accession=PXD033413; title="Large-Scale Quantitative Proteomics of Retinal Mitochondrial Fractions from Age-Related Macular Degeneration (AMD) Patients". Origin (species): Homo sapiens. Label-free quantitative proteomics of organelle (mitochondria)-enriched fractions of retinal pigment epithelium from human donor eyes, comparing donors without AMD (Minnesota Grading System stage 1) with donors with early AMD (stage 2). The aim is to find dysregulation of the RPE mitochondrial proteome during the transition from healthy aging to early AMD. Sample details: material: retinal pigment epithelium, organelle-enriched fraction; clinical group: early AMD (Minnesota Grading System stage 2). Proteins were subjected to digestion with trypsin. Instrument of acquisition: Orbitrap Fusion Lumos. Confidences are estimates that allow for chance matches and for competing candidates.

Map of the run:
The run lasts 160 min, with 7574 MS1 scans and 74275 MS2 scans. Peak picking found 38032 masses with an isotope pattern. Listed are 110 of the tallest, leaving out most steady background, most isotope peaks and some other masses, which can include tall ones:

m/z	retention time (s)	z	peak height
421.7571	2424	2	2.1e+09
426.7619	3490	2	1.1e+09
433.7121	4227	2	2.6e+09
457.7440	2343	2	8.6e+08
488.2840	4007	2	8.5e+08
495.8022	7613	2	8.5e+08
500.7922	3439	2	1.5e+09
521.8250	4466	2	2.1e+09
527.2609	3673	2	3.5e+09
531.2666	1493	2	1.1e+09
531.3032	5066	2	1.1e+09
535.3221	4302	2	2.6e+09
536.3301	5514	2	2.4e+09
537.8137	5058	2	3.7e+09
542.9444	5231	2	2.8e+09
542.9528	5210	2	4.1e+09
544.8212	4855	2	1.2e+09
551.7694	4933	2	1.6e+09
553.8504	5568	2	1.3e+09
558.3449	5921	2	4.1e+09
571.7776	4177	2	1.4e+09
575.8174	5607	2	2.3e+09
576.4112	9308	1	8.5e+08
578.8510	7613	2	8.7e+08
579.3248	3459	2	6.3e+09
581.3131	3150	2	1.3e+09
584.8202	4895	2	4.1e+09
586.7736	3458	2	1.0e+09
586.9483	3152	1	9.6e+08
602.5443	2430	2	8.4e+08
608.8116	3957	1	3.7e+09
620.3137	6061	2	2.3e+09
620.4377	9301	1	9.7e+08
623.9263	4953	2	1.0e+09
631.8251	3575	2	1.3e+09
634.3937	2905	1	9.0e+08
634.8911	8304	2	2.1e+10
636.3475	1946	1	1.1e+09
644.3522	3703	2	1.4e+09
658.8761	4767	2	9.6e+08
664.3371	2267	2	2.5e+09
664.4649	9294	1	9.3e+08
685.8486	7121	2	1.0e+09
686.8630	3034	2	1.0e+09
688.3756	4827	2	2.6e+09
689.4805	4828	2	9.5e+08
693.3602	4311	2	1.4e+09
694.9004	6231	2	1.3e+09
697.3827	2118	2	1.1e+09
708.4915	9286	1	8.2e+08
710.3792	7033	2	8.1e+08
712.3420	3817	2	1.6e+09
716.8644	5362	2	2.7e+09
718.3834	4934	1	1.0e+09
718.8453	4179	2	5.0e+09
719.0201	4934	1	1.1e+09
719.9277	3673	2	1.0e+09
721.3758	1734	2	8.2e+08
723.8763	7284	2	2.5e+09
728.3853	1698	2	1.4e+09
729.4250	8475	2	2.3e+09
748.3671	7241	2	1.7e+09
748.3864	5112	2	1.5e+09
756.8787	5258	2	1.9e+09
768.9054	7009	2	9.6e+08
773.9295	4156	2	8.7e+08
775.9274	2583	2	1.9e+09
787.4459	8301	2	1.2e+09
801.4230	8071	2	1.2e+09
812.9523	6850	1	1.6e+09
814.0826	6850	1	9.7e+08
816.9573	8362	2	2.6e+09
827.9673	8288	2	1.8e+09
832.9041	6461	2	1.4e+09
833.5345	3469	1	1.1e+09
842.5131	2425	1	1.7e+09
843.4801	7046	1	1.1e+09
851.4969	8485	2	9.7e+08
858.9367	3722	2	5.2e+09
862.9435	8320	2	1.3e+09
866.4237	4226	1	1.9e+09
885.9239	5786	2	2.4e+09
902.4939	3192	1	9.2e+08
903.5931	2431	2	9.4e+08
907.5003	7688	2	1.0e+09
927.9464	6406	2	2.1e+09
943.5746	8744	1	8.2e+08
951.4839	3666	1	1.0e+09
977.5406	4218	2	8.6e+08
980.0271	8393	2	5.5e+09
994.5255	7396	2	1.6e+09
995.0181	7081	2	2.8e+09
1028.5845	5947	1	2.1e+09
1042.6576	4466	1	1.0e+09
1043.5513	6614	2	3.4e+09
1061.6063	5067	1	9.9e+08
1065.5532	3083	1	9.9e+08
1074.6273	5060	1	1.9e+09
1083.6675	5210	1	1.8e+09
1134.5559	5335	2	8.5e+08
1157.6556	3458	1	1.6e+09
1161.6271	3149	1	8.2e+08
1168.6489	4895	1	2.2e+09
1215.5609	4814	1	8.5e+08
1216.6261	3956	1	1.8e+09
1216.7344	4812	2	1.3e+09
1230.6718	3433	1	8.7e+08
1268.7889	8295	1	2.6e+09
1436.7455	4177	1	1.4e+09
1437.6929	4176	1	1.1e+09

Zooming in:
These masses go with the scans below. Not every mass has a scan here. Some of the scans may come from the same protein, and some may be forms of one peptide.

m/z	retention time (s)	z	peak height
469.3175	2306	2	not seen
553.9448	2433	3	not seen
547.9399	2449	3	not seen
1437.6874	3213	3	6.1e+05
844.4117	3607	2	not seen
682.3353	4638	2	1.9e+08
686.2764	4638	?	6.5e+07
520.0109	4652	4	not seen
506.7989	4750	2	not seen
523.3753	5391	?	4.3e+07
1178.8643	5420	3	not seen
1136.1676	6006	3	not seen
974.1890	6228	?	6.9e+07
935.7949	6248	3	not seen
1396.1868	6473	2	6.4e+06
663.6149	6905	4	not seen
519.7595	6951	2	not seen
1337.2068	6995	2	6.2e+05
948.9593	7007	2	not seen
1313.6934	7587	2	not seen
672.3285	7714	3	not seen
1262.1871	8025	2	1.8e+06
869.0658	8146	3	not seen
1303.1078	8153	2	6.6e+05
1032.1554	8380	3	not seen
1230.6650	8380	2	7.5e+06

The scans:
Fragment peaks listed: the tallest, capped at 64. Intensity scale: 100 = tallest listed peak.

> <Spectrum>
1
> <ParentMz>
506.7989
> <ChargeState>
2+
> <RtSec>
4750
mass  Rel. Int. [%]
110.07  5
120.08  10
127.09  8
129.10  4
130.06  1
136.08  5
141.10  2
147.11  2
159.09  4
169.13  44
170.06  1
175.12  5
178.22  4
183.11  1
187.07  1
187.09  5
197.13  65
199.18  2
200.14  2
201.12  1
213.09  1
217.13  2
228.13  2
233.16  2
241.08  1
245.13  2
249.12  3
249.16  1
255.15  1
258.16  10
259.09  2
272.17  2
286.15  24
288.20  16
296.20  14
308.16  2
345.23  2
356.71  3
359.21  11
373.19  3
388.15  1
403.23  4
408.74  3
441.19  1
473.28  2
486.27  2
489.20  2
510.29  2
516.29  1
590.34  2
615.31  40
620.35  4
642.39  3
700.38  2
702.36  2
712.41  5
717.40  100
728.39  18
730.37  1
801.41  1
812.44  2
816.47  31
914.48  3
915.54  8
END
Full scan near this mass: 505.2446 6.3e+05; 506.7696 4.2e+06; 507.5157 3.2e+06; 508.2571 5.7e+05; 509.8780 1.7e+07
Peak labels: 175.12 y1; 345.23 y3; 473.28 y4; 620.35 y5; 717.40 y6; 359.21 y6(2+); 816.47 y7; 408.74 y7(2+); 915.54 y8; 197.13 b2; 296.20 b3; 700.38 y6-17; 169.13 a2; 217.13 int. PF-28; 245.13 int. PF; 373.19 int. PFQ; 486.27 int. PFQL; 120.08 immonium F
Leading candidate: PVVPFQLGR
P(correct): 99%

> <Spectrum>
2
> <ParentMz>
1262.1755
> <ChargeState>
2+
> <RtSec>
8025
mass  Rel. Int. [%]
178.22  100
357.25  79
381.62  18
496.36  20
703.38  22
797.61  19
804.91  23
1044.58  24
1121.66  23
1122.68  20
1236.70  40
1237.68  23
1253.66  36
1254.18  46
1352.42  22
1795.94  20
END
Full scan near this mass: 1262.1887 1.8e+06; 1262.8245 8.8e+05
Peak labels: 357.25 y3; 703.38 y7; 1044.58 y10; 1121.66 b10; 1236.70 b11; 804.91 b14(2+); 1253.66 precursor-17(2+)
Leading candidate: RPNVVLLLTDDQDEVLGGMTPLK
P(correct): 90%

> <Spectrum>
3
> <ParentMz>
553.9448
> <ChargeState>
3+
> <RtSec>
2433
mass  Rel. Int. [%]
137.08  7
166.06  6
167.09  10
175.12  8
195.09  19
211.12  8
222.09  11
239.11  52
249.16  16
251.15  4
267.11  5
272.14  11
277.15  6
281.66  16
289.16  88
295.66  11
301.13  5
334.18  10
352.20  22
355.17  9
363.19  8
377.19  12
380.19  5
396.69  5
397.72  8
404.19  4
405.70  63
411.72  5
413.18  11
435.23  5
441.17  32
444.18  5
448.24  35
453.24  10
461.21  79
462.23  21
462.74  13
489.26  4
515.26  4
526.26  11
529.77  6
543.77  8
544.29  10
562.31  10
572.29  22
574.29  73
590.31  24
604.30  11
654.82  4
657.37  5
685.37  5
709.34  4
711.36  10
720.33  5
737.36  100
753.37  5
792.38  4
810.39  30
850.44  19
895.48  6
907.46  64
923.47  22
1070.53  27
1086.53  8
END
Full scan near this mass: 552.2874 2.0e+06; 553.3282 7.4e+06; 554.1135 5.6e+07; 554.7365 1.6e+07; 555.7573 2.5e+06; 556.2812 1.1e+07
Peak labels: 175.12 y1; 289.16 y2; 404.19 y3; 461.21 y4; 574.29 y5; 737.36 y6; 850.44 y7; 907.46 y8; 1070.53 y9; 604.30 y10(2+); 654.82 y11(2+); 711.36 y12(2+); 239.11 b2; 352.20 b3; 453.24 b4; 590.31 b5; 295.66 b5(2+); 753.37 b6; 377.19 b6(2+); 810.39 b7; 405.70 b7(2+); 923.47 b8; 1086.53 b9; 543.77 b9(2+); 272.14 y2-17; 444.18 y4-17; 720.33 y6-17; 435.23 b4-18; 572.29 b5-18; 792.38 b7-18; 396.69 b7-18(2+); 211.12 a2; 562.31 a5; 895.48 a8; 249.16 int. IY-28; 251.15 int. HL; 277.15 int. IY; 301.13 int. HY; 489.26 int. HLTH; 515.26 int. LTHY
Leading candidate: THLTHYGIYLGDNR
P(correct): 99%

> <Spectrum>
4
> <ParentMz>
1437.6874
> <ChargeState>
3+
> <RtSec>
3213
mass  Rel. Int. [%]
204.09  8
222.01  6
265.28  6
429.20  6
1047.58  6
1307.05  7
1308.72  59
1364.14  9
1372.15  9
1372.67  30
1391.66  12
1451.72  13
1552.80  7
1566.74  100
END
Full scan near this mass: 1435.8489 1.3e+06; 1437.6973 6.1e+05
Peak labels: none made
Leading candidate: unassigned

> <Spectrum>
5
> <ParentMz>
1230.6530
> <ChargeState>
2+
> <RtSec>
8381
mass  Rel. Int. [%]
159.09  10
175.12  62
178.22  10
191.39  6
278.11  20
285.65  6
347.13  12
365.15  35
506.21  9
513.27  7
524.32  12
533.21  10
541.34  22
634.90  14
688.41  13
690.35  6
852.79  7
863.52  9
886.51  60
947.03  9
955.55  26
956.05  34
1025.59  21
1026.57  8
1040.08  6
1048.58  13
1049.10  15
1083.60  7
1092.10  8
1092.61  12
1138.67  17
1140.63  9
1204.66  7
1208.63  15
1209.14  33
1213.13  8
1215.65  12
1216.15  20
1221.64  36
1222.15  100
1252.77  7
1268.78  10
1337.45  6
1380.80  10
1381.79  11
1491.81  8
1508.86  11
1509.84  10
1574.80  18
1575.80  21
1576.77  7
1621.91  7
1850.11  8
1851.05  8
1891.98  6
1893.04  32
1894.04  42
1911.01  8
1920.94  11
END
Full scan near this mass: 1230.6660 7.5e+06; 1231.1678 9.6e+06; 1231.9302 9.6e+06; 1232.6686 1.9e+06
Peak labels: 175.12 y1; 541.34 y5; 688.41 y6; 886.51 y8; 1268.78 y11; 634.90 y11(2+); 955.55 y17(2+); 1048.58 y18(2+); 1092.10 y19(2+); 278.11 b2; 365.15 b3; 1574.80 b13; 524.32 y5-17; 1025.59 y9-17; 1138.67 y10-17; 1380.80 y12-17; 1508.86 y13-17; 947.03 y17-17(2+); 1040.08 y18-17(2+); 347.13 b3-18; 533.21 b4-18; 1221.64 precursor-18(2+); 1222.15 precursor-17(2+); 513.27 int. PSSLQ; 159.09 immonium W; 956.05 y17(2+) isotope; 1092.61 y19(2+) isotope; 1381.79 y12-17 isotope; 1575.80 b13 isotope
Leading candidate: YNSWPSSLQELLRPTFPGVIR
P(correct): 90%

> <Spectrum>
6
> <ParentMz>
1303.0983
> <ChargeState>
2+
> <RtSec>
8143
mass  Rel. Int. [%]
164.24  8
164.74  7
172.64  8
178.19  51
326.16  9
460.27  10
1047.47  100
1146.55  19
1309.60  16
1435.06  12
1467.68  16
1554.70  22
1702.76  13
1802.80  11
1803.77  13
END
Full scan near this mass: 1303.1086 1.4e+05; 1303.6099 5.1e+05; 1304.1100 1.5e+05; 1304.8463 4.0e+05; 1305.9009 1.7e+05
Peak labels: 1047.47 y9; 1146.55 y10; 1309.60 y11; 1467.68 y13; 1554.70 y14; 1802.80 y16
Leading candidate: ALIGEMGMTFSSAYVPSALC(cam)C(cam)PSR
P(correct): 90%

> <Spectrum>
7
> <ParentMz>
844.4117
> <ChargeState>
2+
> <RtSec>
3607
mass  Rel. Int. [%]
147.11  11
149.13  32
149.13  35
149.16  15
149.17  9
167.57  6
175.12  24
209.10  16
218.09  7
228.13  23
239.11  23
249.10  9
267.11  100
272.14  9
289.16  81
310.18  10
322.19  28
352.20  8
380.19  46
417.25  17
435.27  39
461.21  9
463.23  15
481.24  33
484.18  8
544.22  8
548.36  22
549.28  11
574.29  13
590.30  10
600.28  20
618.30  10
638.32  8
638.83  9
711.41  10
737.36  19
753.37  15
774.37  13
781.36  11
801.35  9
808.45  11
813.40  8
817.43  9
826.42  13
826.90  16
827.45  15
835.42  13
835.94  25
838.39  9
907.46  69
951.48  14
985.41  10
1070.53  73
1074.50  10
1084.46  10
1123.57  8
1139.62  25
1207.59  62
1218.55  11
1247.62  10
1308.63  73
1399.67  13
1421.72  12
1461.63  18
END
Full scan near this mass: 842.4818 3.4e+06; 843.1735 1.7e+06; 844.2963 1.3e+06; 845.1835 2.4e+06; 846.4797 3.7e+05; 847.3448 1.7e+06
Relative to scan 3, this peptide measures about 28.00 Da heavier. Shared peaks include scan 3's y1, y2, y4, y5, y6, y8 and y9. Moved by the same mass: scan 3's b2 to 267.11, b3 to 380.19, b4 to 481.24, b5 to 618.30, b6 to 781.36.
Peak labels: 175.12 y1; 289.16 y2; 461.21 y4; 574.29 y5; 737.36 y6; 907.46 y8; 1070.53 y9; 1207.59 y10; 1308.63 y11; 1421.72 y12; 267.11 b2; 380.19 b3; 481.24 b4; 618.30 b5; 781.36 b6; 838.39 b7; 951.48 b8; 1399.67 b12; 272.14 y2-17; 249.10 b2-18; 463.23 b4-18; 600.28 b5-18; 239.11 a2; 352.20 a3; 590.30 a5; 753.37 a6; 835.42 precursor-18(2+)
Leading candidate: (fo)-THLTHYGIYLGDNR
P(correct): 80%
Not ruled out: T(fo)HLTHYGIYLGDNR (10%)
The doubt is over which residue is modified.

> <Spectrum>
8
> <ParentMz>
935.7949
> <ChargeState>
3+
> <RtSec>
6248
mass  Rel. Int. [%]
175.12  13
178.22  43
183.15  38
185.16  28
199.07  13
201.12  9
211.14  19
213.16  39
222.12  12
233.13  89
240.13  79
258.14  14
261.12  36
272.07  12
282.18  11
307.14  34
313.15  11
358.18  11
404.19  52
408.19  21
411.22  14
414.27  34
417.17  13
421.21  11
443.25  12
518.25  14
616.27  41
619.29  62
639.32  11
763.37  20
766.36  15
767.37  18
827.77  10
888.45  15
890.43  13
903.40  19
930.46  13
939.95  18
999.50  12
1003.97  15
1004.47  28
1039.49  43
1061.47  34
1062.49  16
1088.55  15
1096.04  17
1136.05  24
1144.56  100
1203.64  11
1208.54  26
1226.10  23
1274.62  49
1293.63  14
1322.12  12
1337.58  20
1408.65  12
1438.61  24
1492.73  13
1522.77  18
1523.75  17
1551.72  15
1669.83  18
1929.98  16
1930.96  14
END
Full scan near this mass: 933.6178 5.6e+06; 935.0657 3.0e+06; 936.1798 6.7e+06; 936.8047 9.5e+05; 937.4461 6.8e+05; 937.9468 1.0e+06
Peak labels: 307.14 y2; 408.19 y3; 619.29 y5; 766.36 y6; 1293.63 y10; 1408.65 y11; 1003.97 y16(2+); 1039.49 y17(2+); 1096.04 y18(2+); 1144.56 y19(2+); 1226.10 y20(2+); 1274.62 y21(2+); 258.14 b2; 518.25 b4; 930.46 y15-18(2+); 1136.05 y19-17(2+); 240.13 b2-18; 282.18 int. PIA; 313.15 int. PNT; 358.18 int. PYP; 411.22 int. PIAE; 1004.47 y16(2+) isotope
Leading candidate: EKPYPIAEVEQLDRLEEFPNTC(cam)K
P(correct): 99%

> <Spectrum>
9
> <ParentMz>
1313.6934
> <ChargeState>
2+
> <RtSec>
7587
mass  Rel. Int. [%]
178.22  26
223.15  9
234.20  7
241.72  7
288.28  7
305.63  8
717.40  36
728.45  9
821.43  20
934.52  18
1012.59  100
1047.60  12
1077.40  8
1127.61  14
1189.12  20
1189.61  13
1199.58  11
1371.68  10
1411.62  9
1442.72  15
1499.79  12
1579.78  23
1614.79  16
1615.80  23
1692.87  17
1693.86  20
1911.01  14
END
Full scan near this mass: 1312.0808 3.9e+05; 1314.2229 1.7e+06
Peak labels: 717.40 y6; 1012.59 y9; 1127.61 y10; 1371.68 y12; 1442.72 y13; 1579.78 y14; 1692.87 y15; 821.43 b7; 934.52 b8; 1047.60 b9; 1499.79 b13; 1614.79 b14; 1693.86 b15-18; 1189.12 b21-18(2+); 1189.61 b21-17(2+); 223.15 a2; 1615.80 b14 isotope
Leading candidate: HISC(cam)PLLILHAEDDPVVPFQLGR
P(correct): 90%

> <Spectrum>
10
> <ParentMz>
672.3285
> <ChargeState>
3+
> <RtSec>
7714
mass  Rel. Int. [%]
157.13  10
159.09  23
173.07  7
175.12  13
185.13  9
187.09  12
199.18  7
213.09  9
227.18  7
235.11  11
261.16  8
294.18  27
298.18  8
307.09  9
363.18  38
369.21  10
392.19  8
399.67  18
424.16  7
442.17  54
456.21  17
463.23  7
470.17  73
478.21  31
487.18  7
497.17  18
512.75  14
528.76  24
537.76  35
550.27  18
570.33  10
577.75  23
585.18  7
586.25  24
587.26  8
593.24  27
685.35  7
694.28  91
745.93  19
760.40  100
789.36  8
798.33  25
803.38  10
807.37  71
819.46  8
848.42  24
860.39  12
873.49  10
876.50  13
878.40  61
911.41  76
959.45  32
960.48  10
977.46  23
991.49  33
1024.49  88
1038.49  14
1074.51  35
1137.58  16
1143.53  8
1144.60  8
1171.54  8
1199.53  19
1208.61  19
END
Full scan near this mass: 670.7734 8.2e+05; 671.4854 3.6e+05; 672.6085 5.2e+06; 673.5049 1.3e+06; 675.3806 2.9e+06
Peak labels: 175.12 y1; 363.18 y3; 478.21 y4; 593.24 y5; 694.28 y6; 807.37 y7; 878.40 y8; 991.49 y9; 586.25 b5; 798.33 b7; 399.67 b7(2+); 911.41 b8; 456.21 b8(2+); 1024.49 b9; 512.75 b9(2+); 1137.58 b10; 1208.61 b11; 789.36 y7-18; 860.39 y8-18; 157.13 int. LA-28; 185.13 int. LA; 199.18 int. IL-28; 213.09 int. PD; 227.18 int. IL; 487.18 int. AHM(ox)M
Leading candidate: VAHM(ox)MPDILLALTDDMGR
P(correct): 55%
Not ruled out: VAHMM(ox)PDILLALTDDMGR (45%)
The doubt is over which residue is modified.

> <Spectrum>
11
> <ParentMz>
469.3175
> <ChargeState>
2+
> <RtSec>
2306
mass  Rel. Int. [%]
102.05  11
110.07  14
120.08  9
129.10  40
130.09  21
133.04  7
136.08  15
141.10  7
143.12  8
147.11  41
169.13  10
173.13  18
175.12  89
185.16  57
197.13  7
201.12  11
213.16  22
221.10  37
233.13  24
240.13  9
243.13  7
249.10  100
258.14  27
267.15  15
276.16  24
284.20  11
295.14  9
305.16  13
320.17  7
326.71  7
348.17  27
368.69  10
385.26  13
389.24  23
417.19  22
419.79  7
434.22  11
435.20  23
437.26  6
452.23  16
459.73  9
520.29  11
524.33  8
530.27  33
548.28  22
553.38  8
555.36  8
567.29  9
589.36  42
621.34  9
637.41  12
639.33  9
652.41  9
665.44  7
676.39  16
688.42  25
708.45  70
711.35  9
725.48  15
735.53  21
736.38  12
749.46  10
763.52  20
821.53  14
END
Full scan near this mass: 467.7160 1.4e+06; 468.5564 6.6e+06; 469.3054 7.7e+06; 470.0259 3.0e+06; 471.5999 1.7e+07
Peak labels: 175.12 y1; 385.26 y3; 725.48 y6; 419.79 y7(2+); 213.16 b2; 284.20 b3; 553.38 b5; 763.52 b7; 524.33 y4-17; 637.41 y5-17; 708.45 y6-17; 821.53 y7-17; 185.16 a2; 735.53 a7
Leading candidate: VIAIRPIR
P(correct): 98%

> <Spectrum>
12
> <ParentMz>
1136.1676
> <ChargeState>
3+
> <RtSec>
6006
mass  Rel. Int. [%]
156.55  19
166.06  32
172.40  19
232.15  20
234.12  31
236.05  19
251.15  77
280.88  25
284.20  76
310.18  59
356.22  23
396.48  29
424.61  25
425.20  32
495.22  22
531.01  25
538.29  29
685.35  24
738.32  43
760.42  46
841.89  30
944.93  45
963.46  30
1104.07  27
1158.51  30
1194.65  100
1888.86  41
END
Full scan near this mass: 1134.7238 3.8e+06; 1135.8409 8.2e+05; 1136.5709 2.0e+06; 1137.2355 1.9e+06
Peak labels: 310.18 y2; 425.20 y3; 538.29 y4; 685.35 y5; 251.15 b2; 495.22 b4
Leading candidate: IHEDELNDMKDYLSQC(cam)QQEQESFIDYK via the M+1 peak
P(correct): 60%
Not ruled out: another sequence or form (40%)

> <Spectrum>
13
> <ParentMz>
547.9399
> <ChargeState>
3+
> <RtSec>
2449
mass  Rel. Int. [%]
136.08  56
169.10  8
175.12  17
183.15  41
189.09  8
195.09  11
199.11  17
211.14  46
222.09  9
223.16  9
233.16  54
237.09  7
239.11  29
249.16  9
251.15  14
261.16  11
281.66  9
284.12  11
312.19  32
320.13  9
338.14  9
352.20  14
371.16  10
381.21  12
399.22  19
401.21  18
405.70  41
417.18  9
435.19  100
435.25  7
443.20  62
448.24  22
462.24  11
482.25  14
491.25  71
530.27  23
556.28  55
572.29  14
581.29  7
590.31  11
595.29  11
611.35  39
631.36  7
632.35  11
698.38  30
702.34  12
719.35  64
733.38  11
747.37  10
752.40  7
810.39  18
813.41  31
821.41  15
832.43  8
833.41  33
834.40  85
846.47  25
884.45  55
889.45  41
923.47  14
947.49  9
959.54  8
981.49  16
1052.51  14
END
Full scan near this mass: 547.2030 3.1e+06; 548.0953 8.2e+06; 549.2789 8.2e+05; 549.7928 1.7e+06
Relative to scan 3, this peptide measures about 18.01 Da lighter. Shared peaks include scan 3's b2, b3, b5, b7, b7(2+), b8 and y1. Shifted by that mass: scan 3's y4 to 443.20, y5 to 556.28, y6 to 719.35, y7 to 832.43, y8 to 889.45.
Peak labels: 175.12 y1; 443.20 y4; 556.28 y5; 719.35 y6; 832.43 y7; 889.45 y8; 1052.51 y9; 595.29 y10(2+); 239.11 b2; 352.20 b3; 590.31 b5; 810.39 b7; 405.70 b7(2+); 923.47 b8; 462.24 b8(2+); 821.41 precursor(2+); 136.08 immonium Y
Leading candidate: THLTHYGIYLGD(-h2o)NR
P(correct): 85%
Not ruled out: another sequence or form (15%)

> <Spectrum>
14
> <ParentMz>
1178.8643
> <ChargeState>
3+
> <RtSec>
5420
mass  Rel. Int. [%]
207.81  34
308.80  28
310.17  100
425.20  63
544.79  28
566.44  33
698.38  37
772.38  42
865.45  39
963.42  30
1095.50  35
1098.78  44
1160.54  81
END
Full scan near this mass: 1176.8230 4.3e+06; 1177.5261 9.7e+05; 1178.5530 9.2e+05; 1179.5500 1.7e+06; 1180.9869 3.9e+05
Peak labels: 310.17 y2; 425.20 y3; 772.38 y6; 865.45 b7
Leading candidate: KIHEDELNDMKDYLSQC(cam)QQEQESFIDYK via the M+1 peak
P(correct): 60%
Not ruled out: another sequence or form (40%)

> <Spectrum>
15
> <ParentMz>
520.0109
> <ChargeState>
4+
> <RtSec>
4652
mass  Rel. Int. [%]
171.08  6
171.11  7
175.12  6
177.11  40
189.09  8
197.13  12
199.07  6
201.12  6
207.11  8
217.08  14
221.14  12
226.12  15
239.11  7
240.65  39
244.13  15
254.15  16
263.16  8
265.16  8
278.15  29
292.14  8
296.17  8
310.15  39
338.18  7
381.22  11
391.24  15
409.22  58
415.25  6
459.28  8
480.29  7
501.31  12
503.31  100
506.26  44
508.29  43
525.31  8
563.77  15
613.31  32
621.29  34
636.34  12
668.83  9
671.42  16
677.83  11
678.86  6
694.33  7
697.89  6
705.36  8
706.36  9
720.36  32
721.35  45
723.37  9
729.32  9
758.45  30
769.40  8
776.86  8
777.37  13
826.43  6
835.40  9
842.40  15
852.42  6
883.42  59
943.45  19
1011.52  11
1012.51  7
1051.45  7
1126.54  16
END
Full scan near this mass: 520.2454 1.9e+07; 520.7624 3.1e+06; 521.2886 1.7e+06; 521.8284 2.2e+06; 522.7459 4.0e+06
Peak labels: 278.15 y2; 391.24 y3; 506.26 y4; 621.29 y5; 720.36 y6; 883.42 y7; 1011.52 y8; 1126.54 y9; 563.77 y9(2+); 613.31 y10(2+); 677.83 y11(2+); 721.35 y12(2+); 310.15 b3; 409.22 b4; 508.29 b5; 636.34 b6; 852.42 b8; 668.83 y11-18(2+); 776.86 y13-17(2+); 292.14 b3-18; 705.36 b7-18; 706.36 b7-17; 835.40 b8-17; 381.22 a4; 480.29 a5; 189.09 int. SE-28; 199.07 int. SE-18; 217.08 int. SE; 239.11 int. TH; 244.13 int. DK; 338.18 int. THV; 777.37 y13-17(2+) isotope
Leading candidate: ATHVVQSEVDKYVDDIMK
P(correct): 99%

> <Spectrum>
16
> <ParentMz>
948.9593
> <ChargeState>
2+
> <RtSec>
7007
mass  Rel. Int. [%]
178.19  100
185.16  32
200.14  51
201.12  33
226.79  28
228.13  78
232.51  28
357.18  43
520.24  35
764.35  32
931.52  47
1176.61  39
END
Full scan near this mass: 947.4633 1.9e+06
Peak labels: 764.35 y6; 228.13 b2; 357.18 b3; 520.24 b4; 200.14 a2; 201.12 int. LS
Leading candidate: NLEYLNLSWC(cam)DQITK
P(correct): 90%

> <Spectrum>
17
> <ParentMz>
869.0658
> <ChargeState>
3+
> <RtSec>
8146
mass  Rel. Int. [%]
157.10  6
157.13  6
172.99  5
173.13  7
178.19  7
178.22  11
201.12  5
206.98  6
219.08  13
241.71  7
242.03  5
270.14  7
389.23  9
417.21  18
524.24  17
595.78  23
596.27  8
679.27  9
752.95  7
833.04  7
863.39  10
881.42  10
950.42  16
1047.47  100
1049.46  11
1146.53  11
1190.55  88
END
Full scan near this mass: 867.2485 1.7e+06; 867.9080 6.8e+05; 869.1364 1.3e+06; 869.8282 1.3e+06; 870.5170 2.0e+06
Peak labels: 679.27 y5; 863.39 y7; 950.42 y8; 1047.47 y9; 524.24 y9(2+); 1146.53 y10; 157.13 a2
Leading candidate: ALIGEMGMTFSSAYVPSALC(cam)C(cam)PSR
P(correct): 60%
Not ruled out: another sequence or form (40%)

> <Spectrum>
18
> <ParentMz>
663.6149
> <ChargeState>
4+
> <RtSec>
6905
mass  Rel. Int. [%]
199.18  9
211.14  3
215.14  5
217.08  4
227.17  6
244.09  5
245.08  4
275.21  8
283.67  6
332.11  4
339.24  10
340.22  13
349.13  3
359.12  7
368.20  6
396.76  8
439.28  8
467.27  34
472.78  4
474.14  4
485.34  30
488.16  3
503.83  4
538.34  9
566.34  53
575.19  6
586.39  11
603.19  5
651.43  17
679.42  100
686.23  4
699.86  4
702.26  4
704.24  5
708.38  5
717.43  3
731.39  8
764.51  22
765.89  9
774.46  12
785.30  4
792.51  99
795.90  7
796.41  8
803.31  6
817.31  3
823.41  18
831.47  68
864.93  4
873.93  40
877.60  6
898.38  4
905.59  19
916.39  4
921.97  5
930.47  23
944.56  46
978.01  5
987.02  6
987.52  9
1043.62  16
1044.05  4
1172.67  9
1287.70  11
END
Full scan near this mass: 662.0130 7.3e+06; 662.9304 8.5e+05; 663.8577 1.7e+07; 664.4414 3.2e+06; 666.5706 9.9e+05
Compared with scan 2, this peptide measures about 128.09 Da heavier. Shifted by that mass: scan 2's y3 to 485.34 (y4 here), y7 to 831.47 (y8 here), y10 to 1172.67 (y11 here).
Peak labels: 275.21 y2; 485.34 y4; 586.39 y5; 717.43 y6; 774.46 y7; 831.47 y8; 944.56 y9; 472.78 y9(2+); 1043.62 y10; 1172.67 y11; 1287.70 y12; 708.38 y13(2+); 765.89 y14(2+); 823.41 y15(2+); 873.93 y16(2+); 930.47 y17(2+); 987.02 y18(2+); 368.20 b3; 467.27 b4; 566.34 b5; 283.67 b5(2+); 679.42 b6; 340.22 b6(2+); 792.51 b7; 396.76 b7(2+); 905.59 b8; 503.83 b9(2+); 699.86 y13-17(2+); 864.93 y16-18(2+); 978.01 y18-18(2+); 731.39 b13-18(2+); 795.90 b14-18(2+); 439.28 a4; 538.34 a5; 651.43 a6; 764.51 a7; 877.60 a8; 199.18 int. LL-28; 211.14 int. PL; 215.14 int. LT; 217.08 int. TD; 227.17 int. LL; 244.09 int. DQ; 245.08 int. DE; 332.11 int. TDD; 339.24 int. PLK; 359.12 int. DDQ; 474.14 int. DDQD; 488.16 int. DQDE; 796.41 b14-18(2+) isotope; 987.52 y18(2+) isotope
Leading candidate: RPNVVLLLTDDQDEVLGGMTPLKK
P(correct): 99%

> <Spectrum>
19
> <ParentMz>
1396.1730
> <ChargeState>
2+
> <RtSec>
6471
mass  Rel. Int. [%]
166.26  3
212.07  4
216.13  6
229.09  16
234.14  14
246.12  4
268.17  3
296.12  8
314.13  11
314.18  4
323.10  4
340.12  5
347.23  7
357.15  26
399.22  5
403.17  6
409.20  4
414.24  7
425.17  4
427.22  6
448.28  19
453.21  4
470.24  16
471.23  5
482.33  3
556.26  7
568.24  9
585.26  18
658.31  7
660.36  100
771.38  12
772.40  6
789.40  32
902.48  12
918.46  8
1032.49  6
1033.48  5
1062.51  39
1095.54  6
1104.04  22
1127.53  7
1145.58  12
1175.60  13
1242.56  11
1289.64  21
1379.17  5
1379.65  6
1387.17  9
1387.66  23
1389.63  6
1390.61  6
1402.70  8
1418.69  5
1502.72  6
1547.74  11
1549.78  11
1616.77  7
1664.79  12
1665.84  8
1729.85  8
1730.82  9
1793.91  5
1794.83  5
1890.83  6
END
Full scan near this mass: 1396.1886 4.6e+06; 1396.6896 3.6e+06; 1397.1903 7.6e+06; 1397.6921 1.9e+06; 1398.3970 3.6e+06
Peak labels: 234.14 y2; 347.23 y3; 448.28 y4; 660.36 y6; 789.40 y7; 902.48 y8; 1062.51 y9; 1175.60 y10; 1289.64 y11; 1549.78 y13; 1104.04 y19(2+); 229.09 b2; 357.15 b3; 470.24 b4; 585.26 b5; 1127.53 b10; 1242.56 b11; 1389.63 b12; 1502.72 b13; 1616.77 b14; 1729.85 b15; 216.13 y2-18; 771.38 y7-18; 1095.54 y19-17(2+); 212.07 b2-17; 340.12 b3-17; 453.21 b4-17; 568.24 b5-17; 1387.17 precursor-18(2+); 1387.66 precursor-17(2+); 296.12 int. DPT-18; 314.13 int. DPT; 403.17 int. C(cam)IE; 414.24 int. PTSK; 427.22 int. LDPT; 658.31 int. PTSKED
Leading candidate: NNQLDPTSKEDFLNIC(cam)IEPDTISK
P(correct): 99%

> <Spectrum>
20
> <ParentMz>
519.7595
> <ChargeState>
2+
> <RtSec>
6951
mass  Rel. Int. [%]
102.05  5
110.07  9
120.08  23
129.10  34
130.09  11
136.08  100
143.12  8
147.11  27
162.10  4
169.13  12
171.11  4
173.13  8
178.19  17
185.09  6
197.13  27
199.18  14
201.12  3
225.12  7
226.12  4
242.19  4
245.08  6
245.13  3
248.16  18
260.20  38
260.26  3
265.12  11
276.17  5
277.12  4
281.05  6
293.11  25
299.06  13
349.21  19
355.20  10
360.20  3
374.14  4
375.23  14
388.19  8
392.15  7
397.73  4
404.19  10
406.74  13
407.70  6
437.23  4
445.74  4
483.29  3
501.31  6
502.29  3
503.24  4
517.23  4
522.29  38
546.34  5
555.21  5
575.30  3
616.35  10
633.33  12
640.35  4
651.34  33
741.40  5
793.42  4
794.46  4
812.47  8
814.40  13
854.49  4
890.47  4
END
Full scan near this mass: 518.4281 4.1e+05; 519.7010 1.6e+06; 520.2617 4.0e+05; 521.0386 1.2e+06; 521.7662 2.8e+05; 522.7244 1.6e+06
Peak labels: 147.11 y1; 260.20 y2; 375.23 y3; 522.29 y4; 651.34 y5; 814.40 y6; 407.70 y6(2+); 225.12 b2; 388.19 b3; 517.23 b4; 129.10 y1-18; 130.09 y1-17; 242.19 y2-18; 633.33 y5-18; 197.13 a2; 360.20 a3; 265.12 int. YE-28; 277.12 int. EF; 293.11 int. YE; 374.14 int. EFD-18; 392.15 int. EFD; 102.05 immonium E; 120.08 immonium F; 136.08 immonium Y
Leading candidate: (pyro)-QLYEFDIK
P(correct): 99%

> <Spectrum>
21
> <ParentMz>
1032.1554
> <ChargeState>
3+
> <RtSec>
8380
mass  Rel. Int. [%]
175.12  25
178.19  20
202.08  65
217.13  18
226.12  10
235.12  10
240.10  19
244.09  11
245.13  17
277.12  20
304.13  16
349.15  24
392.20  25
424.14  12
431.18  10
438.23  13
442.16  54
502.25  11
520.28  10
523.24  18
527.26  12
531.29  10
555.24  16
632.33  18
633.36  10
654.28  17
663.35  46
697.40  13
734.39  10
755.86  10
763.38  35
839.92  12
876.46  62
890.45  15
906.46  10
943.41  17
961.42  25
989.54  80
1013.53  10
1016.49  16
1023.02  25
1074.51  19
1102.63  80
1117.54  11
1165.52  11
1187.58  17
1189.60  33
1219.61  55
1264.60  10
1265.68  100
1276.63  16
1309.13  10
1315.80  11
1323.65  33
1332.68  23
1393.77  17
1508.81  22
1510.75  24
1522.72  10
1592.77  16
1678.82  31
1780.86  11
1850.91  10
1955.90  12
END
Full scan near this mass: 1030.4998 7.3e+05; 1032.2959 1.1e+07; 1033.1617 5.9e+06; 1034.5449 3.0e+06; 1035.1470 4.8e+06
Peak labels: 438.23 y3; 663.35 y5; 734.39 y6; 906.46 y8; 1189.60 y10; 1276.63 y11; 1510.75 y13; 755.86 y13(2+); 1678.82 y15; 839.92 y15(2+); 890.45 y16(2+); 1850.91 y17; 1309.13 y23(2+); 202.08 b2; 349.15 b3; 392.20 int. PFF; 523.24 int. PFFM; 654.28 int. PFFMM
Leading candidate: SNFEPFFMMIATPAPHSPWTAAPQYQK
P(correct): 99%

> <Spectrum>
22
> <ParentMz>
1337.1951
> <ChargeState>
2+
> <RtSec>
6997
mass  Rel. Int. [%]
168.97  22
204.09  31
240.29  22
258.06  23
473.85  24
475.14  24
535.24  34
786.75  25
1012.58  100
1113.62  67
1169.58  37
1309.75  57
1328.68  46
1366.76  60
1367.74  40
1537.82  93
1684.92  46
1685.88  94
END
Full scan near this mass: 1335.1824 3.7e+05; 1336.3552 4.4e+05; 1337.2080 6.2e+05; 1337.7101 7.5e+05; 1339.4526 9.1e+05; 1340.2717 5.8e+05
Peak labels: 1012.58 y8; 1113.62 y9; 1309.75 y11; 1366.76 y12; 1537.82 y14; 1684.92 y15; 535.24 b4; 1328.68 precursor-17(2+)
Leading candidate: LYEEINQVFGNGPVTPEKIEQLR
P(correct): 90%

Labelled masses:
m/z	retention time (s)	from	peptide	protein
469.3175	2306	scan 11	VIAIRPIR	LONP2
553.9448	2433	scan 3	THLTHYGIYLGDNR	LRAT
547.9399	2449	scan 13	THLTHYGIYLGD(-h2o)NR	LRAT
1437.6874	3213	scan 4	no label	-
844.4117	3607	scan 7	(fo)-THLTHYGIYLGDNR (site uncertain)	LRAT
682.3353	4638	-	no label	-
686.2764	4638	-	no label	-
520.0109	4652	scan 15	ATHVVQSEVDKYVDDIMK	ELMOD2
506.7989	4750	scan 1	PVVPFQLGR	ABHD12
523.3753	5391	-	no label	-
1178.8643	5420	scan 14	KIHEDELNDMKDYLSQC(cam)QQEQESFIDYK via the M+1 peak (uncertain)	CCPG1, if the peptide is right
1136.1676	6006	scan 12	IHEDELNDMKDYLSQC(cam)QQEQESFIDYK via the M+1 peak (uncertain)	CCPG1, if the peptide is right
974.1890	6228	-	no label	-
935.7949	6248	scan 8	EKPYPIAEVEQLDRLEEFPNTC(cam)K	LONP2
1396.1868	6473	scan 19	NNQLDPTSKEDFLNIC(cam)IEPDTISK	AGK
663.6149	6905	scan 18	RPNVVLLLTDDQDEVLGGMTPLKK	GNS
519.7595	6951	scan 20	(pyro)-QLYEFDIK	GNS
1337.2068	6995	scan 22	LYEEINQVFGNGPVTPEKIEQLR	CYP20A1
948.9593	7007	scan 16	NLEYLNLSWC(cam)DQITK	FBXL2
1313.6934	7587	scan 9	HISC(cam)PLLILHAEDDPVVPFQLGR	ABHD12
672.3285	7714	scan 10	VAHM(ox)MPDILLALTDDMGR (site uncertain)	LRAT
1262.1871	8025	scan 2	RPNVVLLLTDDQDEVLGGMTPLK	GNS
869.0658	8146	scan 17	ALIGEMGMTFSSAYVPSALC(cam)C(cam)PSR (uncertain)	GNS, if the peptide is right
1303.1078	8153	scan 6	ALIGEMGMTFSSAYVPSALC(cam)C(cam)PSR	GNS
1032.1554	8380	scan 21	SNFEPFFMMIATPAPHSPWTAAPQYQK	GNS
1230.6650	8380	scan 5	YNSWPSSLQELLRPTFPGVIR	UGGT1

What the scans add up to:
- Scans 1 and 9: 2 peptides of Lysophosphatidylserine lipase ABHD12 (ABHD12, Q8N2K0). These scans cover residues 320-342 of its 398 residues.
- Scans 2, 6, 18, 20 and 21: 5 peptides of N-acetylglucosamine-6-sulfatase (GNS, P15586). These scans cover residues 46-69, 72-95, 220-246 and 342-349 of its 552 residues. Scan 17 may belong here too.
- Scans 3, 7, 10 and 13: 2 peptides of Lecithin retinol acyltransferase (LRAT, O95237). These scans cover residues 56-87 of its 230 residues.
- Scans 8 and 11: 2 peptides of Lon protease homolog 2, peroxisomal (LONP2, Q86WA8). These scans cover residues 116-138 and 242-249 of its 852 residues.